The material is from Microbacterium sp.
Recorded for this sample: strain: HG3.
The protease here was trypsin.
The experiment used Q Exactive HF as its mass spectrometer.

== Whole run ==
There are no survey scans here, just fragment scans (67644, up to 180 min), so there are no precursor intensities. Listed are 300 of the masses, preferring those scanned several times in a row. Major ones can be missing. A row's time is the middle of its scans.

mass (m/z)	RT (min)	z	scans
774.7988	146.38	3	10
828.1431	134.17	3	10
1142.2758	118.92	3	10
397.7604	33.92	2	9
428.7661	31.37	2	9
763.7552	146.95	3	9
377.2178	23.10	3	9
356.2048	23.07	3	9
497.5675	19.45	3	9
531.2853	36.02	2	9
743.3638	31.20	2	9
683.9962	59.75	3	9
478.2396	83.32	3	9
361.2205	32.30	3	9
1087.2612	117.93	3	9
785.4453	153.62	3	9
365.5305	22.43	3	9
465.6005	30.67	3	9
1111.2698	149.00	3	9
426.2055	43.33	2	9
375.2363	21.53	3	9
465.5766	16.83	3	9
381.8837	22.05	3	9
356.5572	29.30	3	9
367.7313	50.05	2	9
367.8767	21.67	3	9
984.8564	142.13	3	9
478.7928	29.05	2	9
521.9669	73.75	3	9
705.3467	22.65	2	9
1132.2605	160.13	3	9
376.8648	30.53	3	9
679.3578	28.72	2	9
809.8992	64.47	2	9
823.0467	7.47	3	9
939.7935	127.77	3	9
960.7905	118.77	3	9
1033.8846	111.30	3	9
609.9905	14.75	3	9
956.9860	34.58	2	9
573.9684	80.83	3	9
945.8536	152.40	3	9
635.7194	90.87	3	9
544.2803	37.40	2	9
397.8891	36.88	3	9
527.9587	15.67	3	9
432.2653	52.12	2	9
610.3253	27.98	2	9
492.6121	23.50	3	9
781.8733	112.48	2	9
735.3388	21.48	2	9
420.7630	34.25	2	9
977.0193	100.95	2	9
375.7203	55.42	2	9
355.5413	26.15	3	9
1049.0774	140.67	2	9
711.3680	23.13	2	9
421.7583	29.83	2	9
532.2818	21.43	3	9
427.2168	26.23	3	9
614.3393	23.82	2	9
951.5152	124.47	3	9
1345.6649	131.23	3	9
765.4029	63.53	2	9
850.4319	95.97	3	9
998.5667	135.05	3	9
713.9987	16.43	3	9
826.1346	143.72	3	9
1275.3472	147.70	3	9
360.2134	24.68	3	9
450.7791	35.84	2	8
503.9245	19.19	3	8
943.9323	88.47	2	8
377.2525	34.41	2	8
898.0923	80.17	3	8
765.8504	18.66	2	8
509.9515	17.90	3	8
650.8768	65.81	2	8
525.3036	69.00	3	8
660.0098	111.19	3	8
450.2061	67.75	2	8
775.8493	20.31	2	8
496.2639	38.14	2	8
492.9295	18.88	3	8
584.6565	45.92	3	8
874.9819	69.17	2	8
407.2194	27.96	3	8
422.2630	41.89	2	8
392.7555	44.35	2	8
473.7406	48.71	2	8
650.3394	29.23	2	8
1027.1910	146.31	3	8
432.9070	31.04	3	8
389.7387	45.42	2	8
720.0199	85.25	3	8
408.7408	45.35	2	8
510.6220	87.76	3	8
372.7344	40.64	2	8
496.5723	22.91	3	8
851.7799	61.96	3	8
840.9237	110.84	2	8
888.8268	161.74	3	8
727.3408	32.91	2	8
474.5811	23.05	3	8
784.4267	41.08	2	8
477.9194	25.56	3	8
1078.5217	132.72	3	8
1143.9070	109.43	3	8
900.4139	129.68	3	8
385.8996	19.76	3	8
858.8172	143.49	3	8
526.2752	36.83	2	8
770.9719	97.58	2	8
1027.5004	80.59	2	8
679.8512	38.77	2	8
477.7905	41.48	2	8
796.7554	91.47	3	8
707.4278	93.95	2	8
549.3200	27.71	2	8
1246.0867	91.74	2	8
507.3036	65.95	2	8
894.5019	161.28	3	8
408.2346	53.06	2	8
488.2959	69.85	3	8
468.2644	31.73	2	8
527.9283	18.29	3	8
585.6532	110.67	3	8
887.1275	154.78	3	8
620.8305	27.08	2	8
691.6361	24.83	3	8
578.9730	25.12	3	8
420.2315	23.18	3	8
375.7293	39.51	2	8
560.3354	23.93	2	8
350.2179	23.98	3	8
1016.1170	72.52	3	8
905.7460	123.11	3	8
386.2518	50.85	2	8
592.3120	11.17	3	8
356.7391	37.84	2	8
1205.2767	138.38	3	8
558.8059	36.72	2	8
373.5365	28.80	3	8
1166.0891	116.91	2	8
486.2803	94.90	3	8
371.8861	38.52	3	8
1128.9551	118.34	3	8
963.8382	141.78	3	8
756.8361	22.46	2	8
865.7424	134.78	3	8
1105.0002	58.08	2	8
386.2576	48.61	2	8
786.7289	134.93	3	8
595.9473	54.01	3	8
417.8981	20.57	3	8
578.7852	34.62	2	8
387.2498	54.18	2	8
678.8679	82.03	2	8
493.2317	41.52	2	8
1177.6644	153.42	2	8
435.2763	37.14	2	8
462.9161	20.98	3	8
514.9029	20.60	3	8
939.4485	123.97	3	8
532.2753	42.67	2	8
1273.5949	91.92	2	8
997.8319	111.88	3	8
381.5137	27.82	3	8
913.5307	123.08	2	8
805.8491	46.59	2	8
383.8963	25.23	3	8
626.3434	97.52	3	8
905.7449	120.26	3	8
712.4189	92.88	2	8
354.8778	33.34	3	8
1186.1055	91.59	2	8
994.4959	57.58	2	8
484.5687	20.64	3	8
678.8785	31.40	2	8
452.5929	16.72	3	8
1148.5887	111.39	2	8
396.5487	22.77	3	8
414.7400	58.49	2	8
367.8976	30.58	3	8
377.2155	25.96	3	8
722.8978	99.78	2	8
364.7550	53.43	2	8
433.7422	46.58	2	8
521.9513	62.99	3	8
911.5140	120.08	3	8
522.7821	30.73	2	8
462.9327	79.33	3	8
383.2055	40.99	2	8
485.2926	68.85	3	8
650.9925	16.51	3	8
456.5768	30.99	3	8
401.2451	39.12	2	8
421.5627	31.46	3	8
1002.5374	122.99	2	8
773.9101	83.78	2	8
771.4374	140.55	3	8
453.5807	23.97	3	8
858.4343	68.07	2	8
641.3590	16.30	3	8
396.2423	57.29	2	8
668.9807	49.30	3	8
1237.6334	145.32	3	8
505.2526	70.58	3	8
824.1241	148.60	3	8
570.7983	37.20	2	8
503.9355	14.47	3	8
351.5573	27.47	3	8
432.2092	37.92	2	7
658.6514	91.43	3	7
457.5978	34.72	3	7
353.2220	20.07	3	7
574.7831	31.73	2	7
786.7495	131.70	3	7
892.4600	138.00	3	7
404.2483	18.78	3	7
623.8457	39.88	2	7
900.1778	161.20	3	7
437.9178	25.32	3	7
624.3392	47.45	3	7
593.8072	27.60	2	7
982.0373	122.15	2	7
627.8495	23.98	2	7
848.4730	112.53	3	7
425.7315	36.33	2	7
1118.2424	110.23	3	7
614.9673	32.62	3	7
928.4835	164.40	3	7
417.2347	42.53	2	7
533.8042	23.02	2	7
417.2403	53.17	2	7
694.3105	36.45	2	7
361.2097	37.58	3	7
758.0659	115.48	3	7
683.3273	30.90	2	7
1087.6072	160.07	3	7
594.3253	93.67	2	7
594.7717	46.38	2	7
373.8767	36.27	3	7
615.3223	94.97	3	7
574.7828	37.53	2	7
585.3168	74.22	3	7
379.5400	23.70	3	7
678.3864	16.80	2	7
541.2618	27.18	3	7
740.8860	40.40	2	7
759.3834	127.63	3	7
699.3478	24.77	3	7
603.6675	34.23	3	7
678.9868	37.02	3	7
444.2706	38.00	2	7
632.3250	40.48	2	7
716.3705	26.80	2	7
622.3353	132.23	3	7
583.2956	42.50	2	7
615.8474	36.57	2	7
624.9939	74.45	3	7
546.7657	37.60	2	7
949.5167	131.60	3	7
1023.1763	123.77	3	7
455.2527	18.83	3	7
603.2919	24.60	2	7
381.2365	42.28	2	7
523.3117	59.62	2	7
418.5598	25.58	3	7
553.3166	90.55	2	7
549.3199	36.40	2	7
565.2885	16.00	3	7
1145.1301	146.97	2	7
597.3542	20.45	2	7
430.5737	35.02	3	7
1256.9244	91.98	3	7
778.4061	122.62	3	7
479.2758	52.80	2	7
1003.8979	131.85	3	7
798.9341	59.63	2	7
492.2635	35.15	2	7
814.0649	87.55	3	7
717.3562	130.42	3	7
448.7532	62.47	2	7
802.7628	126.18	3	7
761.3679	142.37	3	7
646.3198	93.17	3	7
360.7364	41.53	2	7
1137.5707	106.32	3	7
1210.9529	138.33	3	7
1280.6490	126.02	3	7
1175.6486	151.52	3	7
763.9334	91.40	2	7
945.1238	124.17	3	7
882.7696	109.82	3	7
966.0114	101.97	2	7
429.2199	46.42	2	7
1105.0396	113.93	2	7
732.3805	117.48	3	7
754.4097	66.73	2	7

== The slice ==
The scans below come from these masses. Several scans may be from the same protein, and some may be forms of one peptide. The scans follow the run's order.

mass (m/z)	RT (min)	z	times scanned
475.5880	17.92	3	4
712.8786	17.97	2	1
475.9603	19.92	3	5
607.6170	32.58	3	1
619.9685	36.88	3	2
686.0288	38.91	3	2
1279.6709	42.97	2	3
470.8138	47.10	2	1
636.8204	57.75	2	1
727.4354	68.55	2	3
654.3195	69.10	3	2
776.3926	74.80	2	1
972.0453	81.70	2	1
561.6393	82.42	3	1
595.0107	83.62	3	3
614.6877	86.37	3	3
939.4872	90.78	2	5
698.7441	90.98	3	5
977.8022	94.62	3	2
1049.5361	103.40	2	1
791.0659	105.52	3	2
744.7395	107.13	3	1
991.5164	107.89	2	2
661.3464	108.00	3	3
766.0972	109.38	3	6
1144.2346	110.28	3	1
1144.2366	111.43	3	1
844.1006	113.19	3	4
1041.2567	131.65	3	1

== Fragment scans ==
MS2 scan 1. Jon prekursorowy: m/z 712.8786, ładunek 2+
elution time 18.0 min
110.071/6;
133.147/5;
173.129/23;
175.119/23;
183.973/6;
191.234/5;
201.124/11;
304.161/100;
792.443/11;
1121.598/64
Call: TVEPGAVVRPDER
Estimated confidence: probable
Source protein: Nitrate reductase (F6W70_11625, A0AAD3X235, Microbacterium maritypicum)
Labelled peaks: 173.13 (a2+) | 175.12 (y1+) | 201.12 (b2+) | 304.16 (y2+) | 1121.60 (b11+)

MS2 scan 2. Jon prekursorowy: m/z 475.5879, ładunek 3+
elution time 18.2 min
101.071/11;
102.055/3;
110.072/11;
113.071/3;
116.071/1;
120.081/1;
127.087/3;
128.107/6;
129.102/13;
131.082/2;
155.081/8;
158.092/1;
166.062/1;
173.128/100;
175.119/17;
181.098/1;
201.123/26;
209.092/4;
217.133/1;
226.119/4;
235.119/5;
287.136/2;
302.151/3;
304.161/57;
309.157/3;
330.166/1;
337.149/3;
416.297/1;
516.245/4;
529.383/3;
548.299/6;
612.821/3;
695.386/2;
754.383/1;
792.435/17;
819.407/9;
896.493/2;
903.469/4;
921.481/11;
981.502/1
Same neutral mass as scan 1, at another charge and at about the same time. The peaks in common include scan 1's b2+, y1+ and y2+.
Call: TVEPGAVVRPDER
Estimated confidence: probable
Source protein: Nitrate reductase (F6W70_11625, A0AAD3X235, Microbacterium maritypicum)
Labelled peaks: 102.06 (imm. E) | 127.09 (int. PG-CO) | 155.08 (int. PG) | 158.09 (y1-NH3+) | 173.13 (a2+) | 175.12 (y1+) | 201.12 (b2+) | 226.12 (int. PGA) | 287.14 (y2-NH3+) | 304.16 (y2+) | 330.17 (b3+) | 516.25 (y4+) | 548.30 (y10++) | 612.82 (y11++) | 754.38 (y6-NH3+) | 981.50 (y9-NH3+)

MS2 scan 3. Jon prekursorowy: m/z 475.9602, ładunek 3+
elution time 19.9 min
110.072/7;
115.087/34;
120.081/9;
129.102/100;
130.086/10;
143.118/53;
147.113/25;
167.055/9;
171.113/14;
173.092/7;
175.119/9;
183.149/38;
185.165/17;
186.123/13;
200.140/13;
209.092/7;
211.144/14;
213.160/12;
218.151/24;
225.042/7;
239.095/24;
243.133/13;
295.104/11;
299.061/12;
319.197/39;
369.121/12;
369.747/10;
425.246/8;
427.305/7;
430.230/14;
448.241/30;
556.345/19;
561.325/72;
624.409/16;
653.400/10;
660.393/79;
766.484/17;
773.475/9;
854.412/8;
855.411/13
Call: GKKIEPIVLETAK
Estimated confidence: secure
Labelled peaks: 129.10 (y1-H2O+) | 130.09 (y1-NH3+) | 147.11 (y1+) | 173.09 (int. TA) | 183.15 (int. PI-CO) | 185.17 (int. IV-CO) | 186.12 (b2+) | 200.14 (y2-H2O+) | 211.14 (int. PI) | 213.16 (int. IV) | 218.15 (y2+) | 243.13 (int. IE) | 319.20 (y3+) | 427.31 (b4+) | 430.23 (y4-H2O+) | 448.24 (y4+) | 556.35 (b5+) | 561.33 (y5+) | 653.40 (b6+) | 660.39 (y6+) | 766.48 (b7+) | 773.48 (y7+)

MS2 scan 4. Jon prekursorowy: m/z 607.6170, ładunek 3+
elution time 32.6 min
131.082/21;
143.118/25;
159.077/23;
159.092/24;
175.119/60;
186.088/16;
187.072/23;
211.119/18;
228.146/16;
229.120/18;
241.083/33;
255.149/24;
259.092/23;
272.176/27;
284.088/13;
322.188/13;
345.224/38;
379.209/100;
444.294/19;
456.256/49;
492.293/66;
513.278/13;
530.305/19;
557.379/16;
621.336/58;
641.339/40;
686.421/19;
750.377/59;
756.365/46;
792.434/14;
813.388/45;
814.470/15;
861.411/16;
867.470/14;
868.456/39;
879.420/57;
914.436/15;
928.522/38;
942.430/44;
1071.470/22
Call: ARVEGQDGEEEELGFR
Estimated confidence: secure
Labelled peaks: 159.08 (int. EG-CO) | 175.12 (y1+) | 186.09 (int. GQ) | 187.07 (int. EG) | 211.12 (b2-NH3+) | 228.15 (b2+) | 229.12 (int. VE) | 241.08 (int. EE-H2O) | 259.09 (int. EE) | 322.19 (y2+) | 379.21 (y3+) | 456.26 (b4+) | 492.29 (y4+) | 513.28 (b5+) | 621.34 (y5+) | 641.34 (b6+) | 750.38 (y6+) | 756.37 (b7+) | 813.39 (b8+) | 861.41 (y7-H2O+) | 879.42 (y7+) | 914.44 (a9+) | 942.43 (b9+) | 1071.47 (b10+)

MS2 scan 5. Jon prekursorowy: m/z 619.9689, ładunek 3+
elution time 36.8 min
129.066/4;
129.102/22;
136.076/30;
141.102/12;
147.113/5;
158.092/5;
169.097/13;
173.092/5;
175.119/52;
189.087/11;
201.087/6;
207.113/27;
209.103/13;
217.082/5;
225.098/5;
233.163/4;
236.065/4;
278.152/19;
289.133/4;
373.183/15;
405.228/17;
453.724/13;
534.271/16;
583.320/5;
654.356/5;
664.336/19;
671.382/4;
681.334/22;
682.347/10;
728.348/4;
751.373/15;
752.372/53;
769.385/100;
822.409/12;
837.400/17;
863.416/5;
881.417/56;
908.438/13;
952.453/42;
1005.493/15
Call: SERPIADHAEAFEVMR
Estimated confidence: secure
Labelled peaks: 158.09 (y1-NH3+) | 173.09 (int. AE-CO) | 175.12 (y1+) | 189.09 (a2+) | 201.09 (int. AE) | 209.10 (int. HA) | 217.08 (b2+) | 289.13 (y2-NH3+) | 373.18 (b3+) | 405.23 (y3+) | 453.72 (b8++) | 534.27 (y4+) | 583.32 (b5+) | 654.36 (b6+) | 681.33 (y5+) | 751.37 (b7-H2O+) | 752.37 (y6+) | 769.39 (b7+) | 863.42 (y7-H2O+) | 881.42 (y7+) | 952.45 (y8+)

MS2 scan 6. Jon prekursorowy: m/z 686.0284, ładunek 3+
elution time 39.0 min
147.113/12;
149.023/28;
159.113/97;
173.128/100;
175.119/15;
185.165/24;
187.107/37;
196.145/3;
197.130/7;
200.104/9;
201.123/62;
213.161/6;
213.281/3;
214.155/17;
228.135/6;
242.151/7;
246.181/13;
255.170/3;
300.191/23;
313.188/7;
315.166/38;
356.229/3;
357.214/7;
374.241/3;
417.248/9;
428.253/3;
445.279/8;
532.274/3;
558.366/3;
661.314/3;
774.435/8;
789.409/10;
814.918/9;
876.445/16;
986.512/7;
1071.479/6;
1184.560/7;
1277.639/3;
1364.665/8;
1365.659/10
Call: SVQIAQADRTPDSELAQVK
Estimated confidence: secure
Labelled peaks: 147.11 (y1+) | 159.11 (a2+) | 187.11 (b2+) | 246.18 (y2+) | 313.19 (int. QIA) | 315.17 (b3+) | 356.23 (y3-H2O+) | 357.21 (y3-NH3+) | 374.24 (y3+) | 428.25 (b4+) | 445.28 (y4+) | 558.37 (y5+) | 774.44 (y7+) | 814.92 (y15++) | 986.51 (y9+)

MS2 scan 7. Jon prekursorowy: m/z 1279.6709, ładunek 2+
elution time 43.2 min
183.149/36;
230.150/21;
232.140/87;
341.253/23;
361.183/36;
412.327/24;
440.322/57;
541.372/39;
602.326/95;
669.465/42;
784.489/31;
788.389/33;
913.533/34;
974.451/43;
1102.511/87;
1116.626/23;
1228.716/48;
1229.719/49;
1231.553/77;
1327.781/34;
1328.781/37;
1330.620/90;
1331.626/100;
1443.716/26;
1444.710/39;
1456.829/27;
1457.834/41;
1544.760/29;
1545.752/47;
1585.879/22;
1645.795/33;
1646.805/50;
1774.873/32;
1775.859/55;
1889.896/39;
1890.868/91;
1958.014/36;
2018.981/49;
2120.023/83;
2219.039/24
Call: KVIVTKDETTIVEGAGEADQIEGR
Estimated confidence: secure
Source protein: Chaperonin GroEL (groL, A0ACD4B3T3, Microbacterium maritypicum)
Labelled peaks: 230.15 (int. TK) | 232.14 (y2+) | 341.25 (b3+) | 361.18 (y3+) | 412.33 (a4+) | 440.32 (b4+) | 541.37 (b5+) | 602.33 (y5+) | 669.47 (b6+) | 784.49 (b7+) | 788.39 (y7+) | 913.53 (b8+) | 974.45 (y9+) | 1102.51 (y11+) | 1228.72 (b11+) | 1229.72 (b11+ M+1) | 1231.55 (y12+) | 1327.78 (b12+) | 1328.78 (b12+ M+1) | 1330.62 (y13+) | 1331.63 (y13+ M+1) | 1443.72 (y14+) | 1444.71 (y14+ M+1) | 1456.83 (b13+) | 1457.83 (b13+ M+1) | 1544.76 (y15+) | 1545.75 (y15+ M+1) | 1645.80 (y16+) | 1646.81 (y16+ M+1)

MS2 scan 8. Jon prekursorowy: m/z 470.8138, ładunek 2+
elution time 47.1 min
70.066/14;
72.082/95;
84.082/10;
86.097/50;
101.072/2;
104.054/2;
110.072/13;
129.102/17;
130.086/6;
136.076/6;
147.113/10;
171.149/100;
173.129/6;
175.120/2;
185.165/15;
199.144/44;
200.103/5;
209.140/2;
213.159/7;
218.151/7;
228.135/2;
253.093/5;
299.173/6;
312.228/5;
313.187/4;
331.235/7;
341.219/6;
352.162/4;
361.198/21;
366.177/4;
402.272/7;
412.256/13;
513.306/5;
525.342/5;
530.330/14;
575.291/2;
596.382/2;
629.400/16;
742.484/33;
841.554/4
Call: VVLVQALAK
Estimated confidence: secure
Labelled peaks: 72.08 (imm. V) | 84.08 (imm. K-NH3) | 86.10 (imm. L/I) | 101.07 (imm. Q) | 129.10 (y1-H2O+) | 130.09 (y1-NH3+) | 147.11 (y1+) | 171.15 (a2+) | 185.17 (int. VL-CO) | 199.14 (b2+) | 200.10 (int. QA) | 213.16 (int. VL) | 218.15 (y2+) | 228.14 (int. VQ) | 299.17 (int. VQA) | 312.23 (b3+) | 313.19 (int. QAL) | 331.24 (y3+) | 341.22 (int. LVQ) | 402.27 (y4+) | 412.26 (int. LVQA) | 513.31 (y5-NH3+) | 530.33 (y5+) | 629.40 (y6+) | 742.48 (y7+) | 841.55 (y8+)

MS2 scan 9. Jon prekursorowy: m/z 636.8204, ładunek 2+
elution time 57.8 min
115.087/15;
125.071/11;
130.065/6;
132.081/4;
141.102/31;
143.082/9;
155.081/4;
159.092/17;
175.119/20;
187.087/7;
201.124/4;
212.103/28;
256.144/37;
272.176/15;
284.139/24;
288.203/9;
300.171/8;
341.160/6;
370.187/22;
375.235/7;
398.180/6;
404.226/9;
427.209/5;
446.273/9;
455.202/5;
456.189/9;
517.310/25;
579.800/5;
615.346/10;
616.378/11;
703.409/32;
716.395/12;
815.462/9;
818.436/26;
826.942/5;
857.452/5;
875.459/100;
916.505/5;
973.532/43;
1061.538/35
Call: GGPWGDSVAASLR
Estimated confidence: secure
Source protein: Uroporphyrinogen-III synthase (NMQ05_16295, A0ACD4B4N8, Microbacterium maritypicum)
Labelled peaks: 115.09 (int. AA-CO) | 143.08 (int. AA) | 155.08 (int. GP) | 159.09 (imm. W) | 175.12 (y1+) | 201.12 (int. SL) | 212.10 (b3+) | 256.14 (int. PW-CO) | 284.14 (int. PW) | 288.20 (y2+) | 341.16 (int. GPW) | 370.19 (a4+) | 375.24 (y3+) | 398.18 (b4+) | 427.21 (a5+) | 446.27 (y4+) | 455.20 (b5+) | 456.19 (int. PWGD) | 517.31 (y5+) | 579.80 (y11++) | 616.38 (y6+) | 703.41 (y7+) | 818.44 (y8+) | 857.45 (y9-H2O+) | 875.46 (y9+) | 1061.54 (y10+)

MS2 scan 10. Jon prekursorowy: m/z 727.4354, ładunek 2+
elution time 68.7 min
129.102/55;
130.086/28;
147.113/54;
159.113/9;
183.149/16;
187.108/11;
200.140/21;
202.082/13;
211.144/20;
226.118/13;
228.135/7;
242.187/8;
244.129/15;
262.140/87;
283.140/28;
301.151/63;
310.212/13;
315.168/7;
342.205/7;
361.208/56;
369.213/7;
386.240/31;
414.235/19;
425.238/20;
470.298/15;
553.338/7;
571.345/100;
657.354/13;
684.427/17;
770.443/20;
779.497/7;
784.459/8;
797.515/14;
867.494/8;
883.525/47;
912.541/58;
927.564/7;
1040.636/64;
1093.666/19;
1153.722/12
Call: VSNIKDLLPIVDK
Estimated confidence: secure
Source protein: Chaperonin GroEL (groL, A0ACD4B3T3, Microbacterium maritypicum)
Labelled peaks: 129.10 (y1-H2O+) | 130.09 (y1-NH3+) | 147.11 (y1+) | 159.11 (a2+) | 183.15 (int. LP-CO) | 187.11 (b2+) | 200.14 (int. NI-CO) | 202.08 (int. SN) | 211.14 (int. LP) | 228.14 (int. NI) | 242.19 (int. IK) | 244.13 (y2-H2O+) | 262.14 (y2+) | 283.14 (b3-H2O+) | 301.15 (b3+) | 310.21 (int. PIV) | 315.17 (int. SNI) | 342.21 (int. DLL) | 361.21 (y3+) | 386.24 (a4+) | 414.24 (b4+) | 425.24 (int. PIVD) | 470.30 (int. IKDL) | 553.34 (y5-H2O+) | 571.35 (y5+) | 657.35 (b6+) | 684.43 (y6+) | 770.44 (b7+) | 779.50 (y7-H2O+) | 797.52 (y7+) | 883.53 (b8+) | 912.54 (y8+) | 1040.64 (y9+) | 1093.67 (b10+) | 1153.72 (y10+)

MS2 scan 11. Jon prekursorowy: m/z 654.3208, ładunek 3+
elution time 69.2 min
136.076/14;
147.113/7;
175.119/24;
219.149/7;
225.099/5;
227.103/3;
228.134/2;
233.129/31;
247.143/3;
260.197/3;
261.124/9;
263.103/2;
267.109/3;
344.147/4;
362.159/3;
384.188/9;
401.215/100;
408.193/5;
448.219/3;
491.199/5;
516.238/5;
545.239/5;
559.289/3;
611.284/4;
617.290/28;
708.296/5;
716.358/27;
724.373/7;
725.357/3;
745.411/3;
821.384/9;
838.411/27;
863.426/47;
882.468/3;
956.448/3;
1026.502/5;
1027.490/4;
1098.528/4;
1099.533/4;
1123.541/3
Call: FDKGYINPYFVTDPER
Estimated confidence: uncertain
Lower-ranked matches: FDKGYLNPYFVTDPER, uncertain
Mass alone cannot separate the I and L versions.
Source protein: Chaperonin GroEL (groL, A0ACD4B3T3, Microbacterium maritypicum)
Labelled peaks for the first candidate: 136.08 (imm. Y) | 175.12 (y1+) | 219.15 (int. FV-CO) | 227.10 (int. PE) | 228.13 (int. IN) | 233.13 (int. PY-CO) | 247.14 (int. FV) | 261.12 (int. PY) | 263.10 (b2+) | 384.19 (y3-NH3+) | 401.22 (y3+) | 408.19 (int. PYF) | 448.22 (b4+) | 516.24 (y4+) | 611.28 (b5+) | 617.29 (y5+) | 716.36 (y6+) | 724.37 (b6+) | 821.38 (b7-NH3+) | 838.41 (b7+) | 863.43 (y7+) | 1098.53 (b9+) | 1099.53 (b9+ M+1) | 1123.54 (y9+)

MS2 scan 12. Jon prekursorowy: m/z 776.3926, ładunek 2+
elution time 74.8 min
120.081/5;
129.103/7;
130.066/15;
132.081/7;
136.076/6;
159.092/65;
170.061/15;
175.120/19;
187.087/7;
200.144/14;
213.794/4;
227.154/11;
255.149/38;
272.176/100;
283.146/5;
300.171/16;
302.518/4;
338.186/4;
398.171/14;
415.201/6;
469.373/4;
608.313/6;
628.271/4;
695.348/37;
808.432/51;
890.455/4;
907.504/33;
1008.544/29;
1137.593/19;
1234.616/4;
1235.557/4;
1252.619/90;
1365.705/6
Call: WIDETVLSNGVYR
Estimated confidence: secure
Labelled peaks: 136.08 (imm. Y) | 159.09 (imm. W) | 175.12 (y1+) | 272.18 (a2+) | 300.17 (b2+) | 338.19 (y2+) | 415.20 (b3+) | 608.31 (y5+) | 695.35 (y6+) | 808.43 (y7+) | 907.50 (y8+) | 1008.54 (y9+) | 1137.59 (y10+) | 1234.62 (y11-H2O+) | 1252.62 (y11+) | 1365.71 (y12+)

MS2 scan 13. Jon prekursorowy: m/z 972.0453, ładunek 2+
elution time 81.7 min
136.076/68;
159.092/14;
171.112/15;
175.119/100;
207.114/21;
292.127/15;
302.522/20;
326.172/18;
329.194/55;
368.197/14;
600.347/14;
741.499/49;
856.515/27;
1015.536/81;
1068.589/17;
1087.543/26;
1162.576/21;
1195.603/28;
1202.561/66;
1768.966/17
Call: YGGALASVRPDDLAAIVVR
Estimated confidence: uncertain
Labelled peaks: 136.08 (imm. Y) | 175.12 (y1+) | 741.50 (y7+) | 856.52 (y8+) | 1068.59 (y10+) | 1087.54 (b11+) | 1202.56 (b12+) | 1768.97 (b18+)

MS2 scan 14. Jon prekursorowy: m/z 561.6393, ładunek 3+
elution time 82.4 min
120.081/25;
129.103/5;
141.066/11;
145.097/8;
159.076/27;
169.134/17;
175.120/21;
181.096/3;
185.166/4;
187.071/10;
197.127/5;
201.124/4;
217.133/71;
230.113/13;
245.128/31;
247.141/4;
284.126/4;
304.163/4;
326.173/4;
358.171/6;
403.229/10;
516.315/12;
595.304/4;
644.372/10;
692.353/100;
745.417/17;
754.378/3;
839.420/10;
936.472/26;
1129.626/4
Call: TGAQPVEAALTQIVER
Estimated confidence: secure
Labelled peaks: 141.07 (b2-H2O+) | 159.08 (b2+) | 175.12 (y1+) | 230.11 (b3+) | 304.16 (y2+) | 326.17 (int. PVE) | 358.17 (b4+) | 403.23 (y3+) | 516.32 (y4+) | 644.37 (y5+) | 745.42 (y6+) | 754.38 (b8+) | 1129.63 (y10+)

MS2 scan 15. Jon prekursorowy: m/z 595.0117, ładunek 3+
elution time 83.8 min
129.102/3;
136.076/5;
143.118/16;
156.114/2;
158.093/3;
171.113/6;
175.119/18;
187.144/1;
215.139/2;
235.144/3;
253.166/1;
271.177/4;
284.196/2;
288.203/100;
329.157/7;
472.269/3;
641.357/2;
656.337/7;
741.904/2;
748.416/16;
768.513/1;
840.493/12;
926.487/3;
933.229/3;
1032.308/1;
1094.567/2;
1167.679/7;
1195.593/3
Call: GIITALRDVLDRGDIR
Estimated confidence: probable
Labelled peaks: 143.12 (a2+) | 158.09 (y1-NH3+) | 171.11 (b2+) | 175.12 (y1+) | 187.14 (int. IT-CO) | 215.14 (int. IT) | 271.18 (y2-NH3+) | 284.20 (b3+) | 288.20 (y2+) | 329.16 (int. DRG) | 472.27 (y8++) | 741.90 (y13-NH3++) | 748.42 (b14++) | 840.49 (b8+) | 1167.68 (b11+)

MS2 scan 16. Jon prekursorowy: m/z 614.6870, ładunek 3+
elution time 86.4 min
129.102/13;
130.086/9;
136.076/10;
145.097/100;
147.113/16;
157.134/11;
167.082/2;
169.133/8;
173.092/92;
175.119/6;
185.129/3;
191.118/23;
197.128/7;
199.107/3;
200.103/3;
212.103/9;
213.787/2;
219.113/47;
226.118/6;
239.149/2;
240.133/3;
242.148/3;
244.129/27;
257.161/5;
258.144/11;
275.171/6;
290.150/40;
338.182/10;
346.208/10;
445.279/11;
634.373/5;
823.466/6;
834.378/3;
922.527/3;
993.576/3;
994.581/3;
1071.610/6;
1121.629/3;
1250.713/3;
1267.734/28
Call: TAAFALPVLERLDVAQK
Estimated confidence: secure
Labelled peaks: 129.10 (y1-H2O+) | 130.09 (y1-NH3+) | 145.10 (a2+) | 147.11 (y1+) | 157.13 (int. AL-CO) | 169.13 (int. PV-CO) | 173.09 (b2+) | 185.13 (int. AL) | 191.12 (int. AF-CO) | 197.13 (int. PV) | 200.10 (int. AQ) | 219.11 (int. AF) | 226.12 (b3-H2O+) | 244.13 (b3+) | 257.16 (y2-H2O+) | 258.14 (y2-NH3+) | 275.17 (y2+) | 290.15 (int. AAF) | 346.21 (y3+) | 445.28 (y4+) | 634.37 (y11++) | 1071.61 (y9+) | 1250.71 (y11-NH3+) | 1267.73 (y11+)

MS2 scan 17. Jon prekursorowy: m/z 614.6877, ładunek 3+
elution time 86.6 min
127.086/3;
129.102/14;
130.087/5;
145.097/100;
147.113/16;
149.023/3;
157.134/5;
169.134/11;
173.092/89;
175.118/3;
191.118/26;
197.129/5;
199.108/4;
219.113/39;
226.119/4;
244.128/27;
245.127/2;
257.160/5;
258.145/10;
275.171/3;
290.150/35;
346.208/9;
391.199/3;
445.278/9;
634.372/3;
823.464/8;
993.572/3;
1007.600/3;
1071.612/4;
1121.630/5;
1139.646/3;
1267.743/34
Same precursor as scan 16 and at about the same time. Shared peaks include scan 16's b3+, y1+, y2+, y3+, y4+, y9+, y11+ and y11++.
Call: TAAFALPVLERLDVAQK
Estimated confidence: secure
Labelled peaks: 129.10 (y1-H2O+) | 130.09 (y1-NH3+) | 145.10 (a2+) | 147.11 (y1+) | 169.13 (int. PV-CO) | 173.09 (b2+) | 191.12 (int. AF-CO) | 197.13 (int. PV) | 219.11 (int. AF) | 226.12 (b3-H2O+) | 244.13 (b3+) | 257.16 (y2-H2O+) | 258.15 (y2-NH3+) | 275.17 (y2+) | 290.15 (int. AAF) | 346.21 (y3+) | 391.20 (b4+) | 445.28 (y4+) | 634.37 (y11++) | 1071.61 (y9+) | 1267.74 (y11+)

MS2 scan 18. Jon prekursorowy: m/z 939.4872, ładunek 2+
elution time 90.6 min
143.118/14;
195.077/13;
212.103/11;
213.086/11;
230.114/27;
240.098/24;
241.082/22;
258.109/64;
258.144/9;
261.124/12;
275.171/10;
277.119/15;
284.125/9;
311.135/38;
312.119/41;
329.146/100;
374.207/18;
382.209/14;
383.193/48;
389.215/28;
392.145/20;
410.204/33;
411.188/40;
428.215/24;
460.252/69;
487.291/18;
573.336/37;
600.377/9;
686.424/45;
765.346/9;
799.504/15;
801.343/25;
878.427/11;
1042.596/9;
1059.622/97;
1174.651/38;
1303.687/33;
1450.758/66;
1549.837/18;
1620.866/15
Call: QEAVFEDPYILIANQK
Estimated confidence: secure
Source protein: Chaperonin GroEL (groL, A0ACD4B3T3, Microbacterium maritypicum)
Labelled peaks: 213.09 (int. DP) | 230.11 (a2+) | 240.10 (b2-H2O+) | 241.08 (b2-NH3+) | 258.11 (b2+) | 258.14 (y2-NH3+) | 261.12 (int. PY) | 275.17 (y2+) | 277.12 (int. FE) | 311.14 (b3-H2O+) | 312.12 (b3-NH3+) | 329.15 (b3+) | 374.21 (int. PYI) | 389.22 (y3+) | 392.15 (int. FED) | 410.20 (b4-H2O+) | 411.19 (b4-NH3+) | 428.22 (b4+) | 460.25 (y4+) | 487.29 (int. PYIL) | 573.34 (y5+) | 600.38 (int. PYILI) | 686.42 (y6+) | 799.50 (y7+) | 801.34 (b7-H2O+) | 1042.60 (y9-NH3+) | 1059.62 (y9+) | 1174.65 (y10+) | 1303.69 (y11+) | 1450.76 (y12+) | 1549.84 (y13+) | 1620.87 (y14+)

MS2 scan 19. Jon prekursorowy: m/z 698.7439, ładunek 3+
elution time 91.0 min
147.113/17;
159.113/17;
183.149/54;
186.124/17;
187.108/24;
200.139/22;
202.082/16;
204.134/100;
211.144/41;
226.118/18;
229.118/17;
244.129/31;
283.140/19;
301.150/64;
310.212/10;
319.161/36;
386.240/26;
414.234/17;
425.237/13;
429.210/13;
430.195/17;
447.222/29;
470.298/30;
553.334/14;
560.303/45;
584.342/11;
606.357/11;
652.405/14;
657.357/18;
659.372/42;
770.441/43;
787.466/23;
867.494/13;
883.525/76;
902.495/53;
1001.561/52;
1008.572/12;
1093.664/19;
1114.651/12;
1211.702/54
Against scan 10, the neutral mass is about 640.35 Da heavier. Recurring here: scan 10's b2+, b3+, b4+, b6+, b7+, b8+, b10+ and y1+. Moved by the same mass: that scan's y2+ to 902.50 (y8+ here), y3+ to 1001.56 (y9+ here), y5+ to 1211.70 (y11+ here).
Call: VSNIKDLLPIVDKVIQDGK
Estimated confidence: secure
Source protein: Chaperonin GroEL (groL, A0ACD4B3T3, Microbacterium maritypicum)
Labelled peaks: 147.11 (y1+) | 159.11 (a2+) | 183.15 (int. LP-CO) | 186.12 (y2-H2O+) | 187.11 (b2+) | 202.08 (int. SN) | 204.13 (y2+) | 211.14 (int. LP) | 229.12 (int. DL) | 244.13 (int. KD) | 283.14 (b3-H2O+) | 301.15 (b3+) | 310.21 (int. PIV) | 319.16 (y3+) | 386.24 (a4+) | 414.23 (b4+) | 425.24 (int. PIVD) | 429.21 (y4-H2O+) | 430.20 (y4-NH3+) | 447.22 (y4+) | 470.30 (int. IKDL) | 553.33 (int. PIVDK) | 560.30 (y5+) | 606.36 (y11++) | 652.41 (int. PIVDKV) | 657.36 (b6+) | 659.37 (y6+) | 770.44 (b7+) | 787.47 (y7+) | 883.53 (b8+) | 902.50 (y8+) | 1001.56 (y9+) | 1093.66 (b10+) | 1114.65 (y10+) | 1211.70 (y11+)

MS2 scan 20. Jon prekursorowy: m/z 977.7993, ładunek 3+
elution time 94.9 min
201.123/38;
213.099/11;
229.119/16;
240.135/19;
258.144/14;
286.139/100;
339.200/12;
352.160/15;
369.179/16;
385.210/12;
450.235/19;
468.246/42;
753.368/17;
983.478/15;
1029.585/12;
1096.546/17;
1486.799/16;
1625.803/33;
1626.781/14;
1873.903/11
Call: EGVVTVEESQTFGTELELTEGMRFDK
Estimated confidence: probable
Source protein: Chaperonin GroEL (groL, A0ACD4B3T3, Microbacterium maritypicum)
Labelled peaks: 201.12 (int. VT) | 229.12 (int. VE) | 258.14 (a3+) | 286.14 (b3+) | 385.21 (b4+) | 468.25 (b5-H2O+) | 753.37 (y6+) | 983.48 (y8+) | 1096.55 (y9+) | 1625.80 (y14+) | 1873.90 (y16+)

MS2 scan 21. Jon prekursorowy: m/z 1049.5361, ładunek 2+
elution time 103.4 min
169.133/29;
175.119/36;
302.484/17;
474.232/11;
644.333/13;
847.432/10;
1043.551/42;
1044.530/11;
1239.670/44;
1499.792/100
Call: DEGPVTPYPVPVPDFALER
Estimated confidence: probable
Labelled peaks: 175.12 (y1+) | 847.43 (y7+) | 1043.55 (y9+) | 1239.67 (y11+) | 1499.79 (y13+)

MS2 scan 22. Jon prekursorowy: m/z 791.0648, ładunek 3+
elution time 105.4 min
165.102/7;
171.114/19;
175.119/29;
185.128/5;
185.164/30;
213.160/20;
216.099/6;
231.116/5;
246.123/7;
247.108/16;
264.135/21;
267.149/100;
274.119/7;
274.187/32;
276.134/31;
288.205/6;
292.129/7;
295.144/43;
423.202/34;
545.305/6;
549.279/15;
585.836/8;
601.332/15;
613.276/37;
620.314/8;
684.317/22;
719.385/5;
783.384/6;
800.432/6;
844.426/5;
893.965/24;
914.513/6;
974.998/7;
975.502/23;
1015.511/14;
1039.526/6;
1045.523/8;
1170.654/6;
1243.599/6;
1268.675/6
Call: FFQYWTNVDAELGAALRDRV
Estimated confidence: probable
Labelled peaks: 267.15 (a2+) | 274.19 (y2+) | 295.14 (b2+) | 423.20 (b3+) | 545.31 (y4+) | 585.84 (y11++) | 800.43 (y15++) | 975.00 (y17++) | 1170.65 (y11+) | 1268.68 (y12-NH3+)

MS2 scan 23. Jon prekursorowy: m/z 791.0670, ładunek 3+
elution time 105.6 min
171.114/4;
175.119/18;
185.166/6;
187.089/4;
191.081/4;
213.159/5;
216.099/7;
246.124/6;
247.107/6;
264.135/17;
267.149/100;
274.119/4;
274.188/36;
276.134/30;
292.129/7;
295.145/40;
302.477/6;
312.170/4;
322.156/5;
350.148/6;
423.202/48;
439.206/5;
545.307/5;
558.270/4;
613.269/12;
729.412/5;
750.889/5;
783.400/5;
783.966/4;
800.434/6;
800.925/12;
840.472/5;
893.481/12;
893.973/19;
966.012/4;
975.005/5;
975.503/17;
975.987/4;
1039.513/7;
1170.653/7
Same precursor as scan 22 and at about the same time. Recurring here: that scan's b2+, b3+, y2+, y4+, y11+, y15++ and y17++.
Call: FFQYWTNVDAELGAALRDRV
Estimated confidence: probable
Labelled peaks: 171.11 (int. LG) | 216.10 (int. TN) | 264.14 (int. QY-CO) | 267.15 (a2+) | 274.19 (y2+) | 276.13 (int. FQ) | 292.13 (int. QY) | 295.15 (b2+) | 322.16 (int. YW-CO) | 350.15 (int. YW) | 423.20 (b3+) | 545.31 (y4+) | 800.43 (y15++) | 840.47 (y8-NH3+) | 893.48 (y16++) | 975.01 (y17++) | 1170.65 (y11+)

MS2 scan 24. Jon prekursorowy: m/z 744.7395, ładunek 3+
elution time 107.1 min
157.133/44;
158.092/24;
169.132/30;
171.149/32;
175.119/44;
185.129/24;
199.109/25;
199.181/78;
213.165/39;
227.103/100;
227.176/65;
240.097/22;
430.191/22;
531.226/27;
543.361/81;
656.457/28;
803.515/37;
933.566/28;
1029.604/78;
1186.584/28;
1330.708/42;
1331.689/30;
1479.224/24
Call: QGASGFLLKDADPEFLLAAIR
Estimated confidence: probable
Source protein: Response regulator transcription factor (NMQ05_03840, A0ACD4B8T5, Microbacterium maritypicum)
Labelled peaks: 157.13 (int. LA-CO) | 158.09 (a2+) | 175.12 (y1+) | 185.13 (int. LA) | 199.11 (int. PE-CO) | 199.18 (int. LL-CO) | 227.10 (int. PE) | 227.18 (int. LL) | 240.10 (b3-NH3+) | 430.19 (int. KDAD) | 531.23 (b6-NH3+) | 543.36 (y5+) | 656.46 (y6+) | 803.52 (y7+) | 1029.60 (y9+) | 1186.58 (b12-NH3+) | 1330.71 (y12+)

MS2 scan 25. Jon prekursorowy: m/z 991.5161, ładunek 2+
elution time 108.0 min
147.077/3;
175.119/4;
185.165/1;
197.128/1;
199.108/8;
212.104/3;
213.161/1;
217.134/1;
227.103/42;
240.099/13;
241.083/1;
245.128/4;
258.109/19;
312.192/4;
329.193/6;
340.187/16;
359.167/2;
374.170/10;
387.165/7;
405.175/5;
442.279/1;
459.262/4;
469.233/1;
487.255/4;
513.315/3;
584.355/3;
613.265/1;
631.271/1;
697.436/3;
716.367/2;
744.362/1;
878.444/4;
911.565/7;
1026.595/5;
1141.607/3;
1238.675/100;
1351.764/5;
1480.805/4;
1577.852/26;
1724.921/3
Call: EQFPEIPDDTLLAAIGPR
Estimated confidence: secure
Source protein: Uroporphyrinogen-III synthase (NMQ05_16295, A0ACD4B4N8, Microbacterium maritypicum)
Labelled peaks: 175.12 (y1+) | 199.11 (int. PE-CO) | 217.13 (int. FP-CO) | 227.10 (int. PE) | 240.10 (b2-H2O+) | 241.08 (b2-NH3+) | 245.13 (int. FP) | 258.11 (b2+) | 329.19 (y3+) | 340.19 (int. PEI) | 374.17 (int. FPE) | 387.17 (b3-H2O+) | 405.18 (b3+) | 442.28 (y4+) | 487.26 (int. FPEI) | 513.32 (y5+) | 584.36 (y6+) | 613.27 (b5-H2O+) | 631.27 (b5+) | 697.44 (y7+) | 716.37 (a6+) | 744.36 (b6+) | 911.57 (y9+) | 1026.60 (y10+) | 1141.61 (y11+) | 1238.68 (y12+) | 1351.76 (y13+) | 1480.81 (y14+) | 1577.85 (y15+) | 1724.92 (y16+)

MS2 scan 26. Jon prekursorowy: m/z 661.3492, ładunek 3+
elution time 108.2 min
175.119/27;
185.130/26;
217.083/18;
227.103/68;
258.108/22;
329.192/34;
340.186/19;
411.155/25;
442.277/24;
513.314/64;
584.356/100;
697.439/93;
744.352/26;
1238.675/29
Same neutral mass as scan 25, at another charge and at about the same time. The peaks in common include scan 25's b6+, y1+, y3+, y4+, y5+, y6+, y7+ and y12+.
Call: EQFPEIPDDTLLAAIGPR
Estimated confidence: probable
Source protein: Uroporphyrinogen-III synthase (NMQ05_16295, A0ACD4B4N8, Microbacterium maritypicum)
Labelled peaks: 175.12 (y1+) | 185.13 (int. LA) | 217.08 (int. DT) | 227.10 (int. PE) | 258.11 (b2+) | 329.19 (y3+) | 340.19 (int. PEI) | 442.28 (y4+) | 513.31 (y5+) | 584.36 (y6+) | 697.44 (y7+) | 744.35 (b6+) | 1238.68 (y12+)

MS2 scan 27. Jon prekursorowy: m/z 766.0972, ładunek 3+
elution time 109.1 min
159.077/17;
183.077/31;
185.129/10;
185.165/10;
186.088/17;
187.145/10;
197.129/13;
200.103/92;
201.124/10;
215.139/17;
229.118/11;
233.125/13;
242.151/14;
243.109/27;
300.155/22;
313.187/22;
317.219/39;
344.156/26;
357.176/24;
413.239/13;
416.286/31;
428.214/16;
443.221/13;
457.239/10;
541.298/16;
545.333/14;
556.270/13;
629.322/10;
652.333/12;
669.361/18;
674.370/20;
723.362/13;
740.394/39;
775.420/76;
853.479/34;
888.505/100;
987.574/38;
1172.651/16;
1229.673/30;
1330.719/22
Call: AQLQDIAILTGGQVITEEVGLK
Estimated confidence: secure
Source protein: Chaperonin GroEL (groL, A0ACD4B3T3, Microbacterium maritypicum)
Labelled peaks: 159.08 (int. TG) | 183.08 (b2-NH3+) | 185.13 (int. IA) | 186.09 (int. GQ) | 187.15 (int. LT-CO) | 197.13 (int. LT-H2O) | 200.10 (b2+) | 201.12 (int. DI-CO) | 215.14 (int. LT) | 229.12 (int. DI) | 242.15 (int. QL) | 243.11 (int. GGQ) | 300.16 (int. DIA) | 313.19 (b3+) | 317.22 (y3+) | 344.16 (int. TGGQ) | 357.18 (int. LQD) | 413.24 (int. DIAI) | 416.29 (y4+) | 428.21 (int. QDIA) | 545.33 (y5+) | 556.27 (b5+) | 652.33 (b6-NH3+) | 669.36 (b6+) | 674.37 (y6+) | 723.36 (b7-NH3+) | 740.39 (b7+) | 775.42 (y7+) | 853.48 (b8+) | 888.51 (y8+) | 987.57 (y9+) | 1172.65 (y11+) | 1229.67 (y12+) | 1330.72 (y13+)

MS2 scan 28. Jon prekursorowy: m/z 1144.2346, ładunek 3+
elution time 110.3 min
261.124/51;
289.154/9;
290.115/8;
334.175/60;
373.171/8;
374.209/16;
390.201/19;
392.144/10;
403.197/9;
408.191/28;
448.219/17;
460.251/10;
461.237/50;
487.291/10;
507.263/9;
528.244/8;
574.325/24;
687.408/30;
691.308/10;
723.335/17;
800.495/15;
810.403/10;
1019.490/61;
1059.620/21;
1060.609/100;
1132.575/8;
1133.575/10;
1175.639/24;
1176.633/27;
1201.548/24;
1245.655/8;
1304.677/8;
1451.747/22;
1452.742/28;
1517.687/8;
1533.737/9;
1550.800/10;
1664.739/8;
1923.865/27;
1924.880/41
Call: GYINPYFVTDPERQEAVFEDPYILIANQ[Deamidated]K
Estimated confidence: uncertain
Lower-ranked matches: GYLNPYFVTDPERQEAVFEDPYILIANQ[Deamidated]K, uncertain; GYINPYFVTDPERQEAVFEDPYILIAN[Deamidated]QK, outside chance
Source protein: Chaperonin GroEL (groL, A0ACD4B3T3, Microbacterium maritypicum)
Labelled peaks for the first candidate: 261.12 (int. PY) | 334.18 (b3+) | 373.17 (y3-NH3+) | 374.21 (int. PYI) | 390.20 (y3+) | 392.14 (int. FED) | 408.19 (int. PYF) | 448.22 (b4+) | 461.24 (y4+) | 487.29 (int. PYIL) | 507.26 (int. PYFV) | 528.24 (b5-NH3+) | 574.33 (y5+) | 687.41 (y6+) | 691.31 (b6-NH3+) | 723.34 (int. PYFVTD) | 800.50 (y7+) | 1060.61 (y9+) | 1175.64 (y10+) | 1176.63 (y10+ M+1) | 1304.68 (y11+) | 1451.75 (y12+) | 1452.74 (y12+ M+1) | 1550.80 (y13+)

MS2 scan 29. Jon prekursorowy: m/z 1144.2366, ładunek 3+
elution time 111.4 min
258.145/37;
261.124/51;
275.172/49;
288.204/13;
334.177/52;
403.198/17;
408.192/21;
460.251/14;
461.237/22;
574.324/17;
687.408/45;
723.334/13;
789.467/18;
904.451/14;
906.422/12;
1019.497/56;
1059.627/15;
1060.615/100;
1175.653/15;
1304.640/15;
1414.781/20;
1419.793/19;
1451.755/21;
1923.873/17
Call: GYINPYFVTDPERQEAVFEDPYILIAN[Deamidated]QK
Estimated confidence: uncertain
Lower-ranked matches: GYLNPYFVTDPERQEAVFEDPYILIAN[Deamidated]QK, uncertain
Mass alone cannot separate the I and L versions.
Source protein: Chaperonin GroEL (groL, A0ACD4B3T3, Microbacterium maritypicum)
Labelled peaks for the first candidate: 258.15 (y2-NH3+) | 261.12 (int. PY) | 275.17 (y2+) | 334.18 (b3+) | 408.19 (int. PYF) | 461.24 (y4+) | 574.32 (y5+) | 687.41 (y6+) | 1060.62 (y9+) | 1175.65 (y10+) | 1451.76 (y12+)

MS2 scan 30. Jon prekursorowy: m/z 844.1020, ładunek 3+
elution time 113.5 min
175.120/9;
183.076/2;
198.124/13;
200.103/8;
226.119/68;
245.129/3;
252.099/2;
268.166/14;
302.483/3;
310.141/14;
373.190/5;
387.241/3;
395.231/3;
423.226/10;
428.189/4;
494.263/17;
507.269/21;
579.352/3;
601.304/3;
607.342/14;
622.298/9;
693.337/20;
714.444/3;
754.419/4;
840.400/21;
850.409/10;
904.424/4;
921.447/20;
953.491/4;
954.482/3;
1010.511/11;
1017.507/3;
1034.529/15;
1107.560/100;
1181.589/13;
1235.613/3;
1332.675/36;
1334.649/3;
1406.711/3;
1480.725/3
Call: none found

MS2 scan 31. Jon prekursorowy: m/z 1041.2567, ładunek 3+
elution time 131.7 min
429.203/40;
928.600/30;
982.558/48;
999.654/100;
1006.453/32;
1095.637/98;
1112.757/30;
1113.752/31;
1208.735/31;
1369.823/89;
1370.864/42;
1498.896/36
Call: VIQDGKELVIIAEDVEGEALATLVLNKLK at M+1
Estimated confidence: probable
Source protein: Chaperonin GroEL (groL, A0ACD4B3T3, Microbacterium maritypicum)
Labelled peaks: 982.56 (b9+) | 999.65 (y9+) | 1095.64 (b10+) | 1112.76 (y10+) | 1113.75 (y10+ M+1) | 1208.74 (b11+) | 1369.82 (y13+) | 1498.90 (y14+)

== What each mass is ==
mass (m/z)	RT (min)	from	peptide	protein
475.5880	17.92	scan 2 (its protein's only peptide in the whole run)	TVEPGAVVRPDER	Nitrate reductase (A0AAD3X235) (rests on one peptide)
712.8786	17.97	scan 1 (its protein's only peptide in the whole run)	TVEPGAVVRPDER	Nitrate reductase (A0AAD3X235) (rests on one peptide)
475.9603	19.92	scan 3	GKKIEPIVLETAK	-
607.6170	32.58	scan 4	ARVEGQDGEEEELGFR	-
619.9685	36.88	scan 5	SERPIADHAEAFEVMR	-
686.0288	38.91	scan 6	SVQIAQADRTPDSELAQVK	-
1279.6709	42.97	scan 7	KVIVTKDETTIVEGAGEADQIEGR	groL
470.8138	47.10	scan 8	VVLVQALAK	-
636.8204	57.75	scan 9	GGPWGDSVAASLR	Uroporphyrinogen-III synthase (A0ACD4B4N8)
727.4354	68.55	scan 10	VSNIKDLLPIVDK	groL
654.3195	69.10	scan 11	FDKGYINPYFVTDPER (I or L uncertain)	groL
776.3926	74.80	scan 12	WIDETVLSNGVYR	-
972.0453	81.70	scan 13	YGGALASVRPDDLAAIVVR (uncertain)	-
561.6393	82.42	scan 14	TGAQPVEAALTQIVER	-
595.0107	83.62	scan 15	GIITALRDVLDRGDIR	-
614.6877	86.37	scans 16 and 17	TAAFALPVLERLDVAQK	-
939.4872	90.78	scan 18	QEAVFEDPYILIANQK	groL
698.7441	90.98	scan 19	VSNIKDLLPIVDKVIQDGK	groL
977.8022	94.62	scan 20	EGVVTVEESQTFGTELELTEGMRFDK	groL
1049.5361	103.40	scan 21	DEGPVTPYPVPVPDFALER	-
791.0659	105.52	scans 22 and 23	FFQYWTNVDAELGAALRDRV	-
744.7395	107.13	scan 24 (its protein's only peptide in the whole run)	QGASGFLLKDADPEFLLAAIR	Response regulator transcription factor (A0ACD4B8T5) (rests on one peptide)
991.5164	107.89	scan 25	EQFPEIPDDTLLAAIGPR	Uroporphyrinogen-III synthase (A0ACD4B4N8)
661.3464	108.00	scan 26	EQFPEIPDDTLLAAIGPR	Uroporphyrinogen-III synthase (A0ACD4B4N8)
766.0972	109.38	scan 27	AQLQDIAILTGGQVITEEVGLK	groL
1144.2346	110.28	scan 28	GYINPYFVTDPERQEAVFEDPYILIANQ[Deamidated]K (site uncertain)	groL
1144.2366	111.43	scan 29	GYINPYFVTDPERQEAVFEDPYILIAN[Deamidated]QK (I or L uncertain)	groL
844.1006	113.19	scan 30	unassigned	-
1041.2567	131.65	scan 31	VIQDGKELVIIAEDVEGEALATLVLNKLK at M+1	groL

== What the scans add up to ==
- Scans 7, 10, 11, 18, 19, 20, 27, 28, 29 and 31: 9 peptides of Chaperonin GroEL (groL, A0ACD4B3T3, Microbacterium maritypicum). These scans cover residues 170-266, 285-306 and 320-343 of its 539 residues.
- Scans 9, 25 and 26: 2 peptides of Uroporphyrinogen-III synthase (NMQ05_16295, A0ACD4B4N8, Microbacterium maritypicum). These scans cover residues 22-34 and 206-223 of its 265 residues.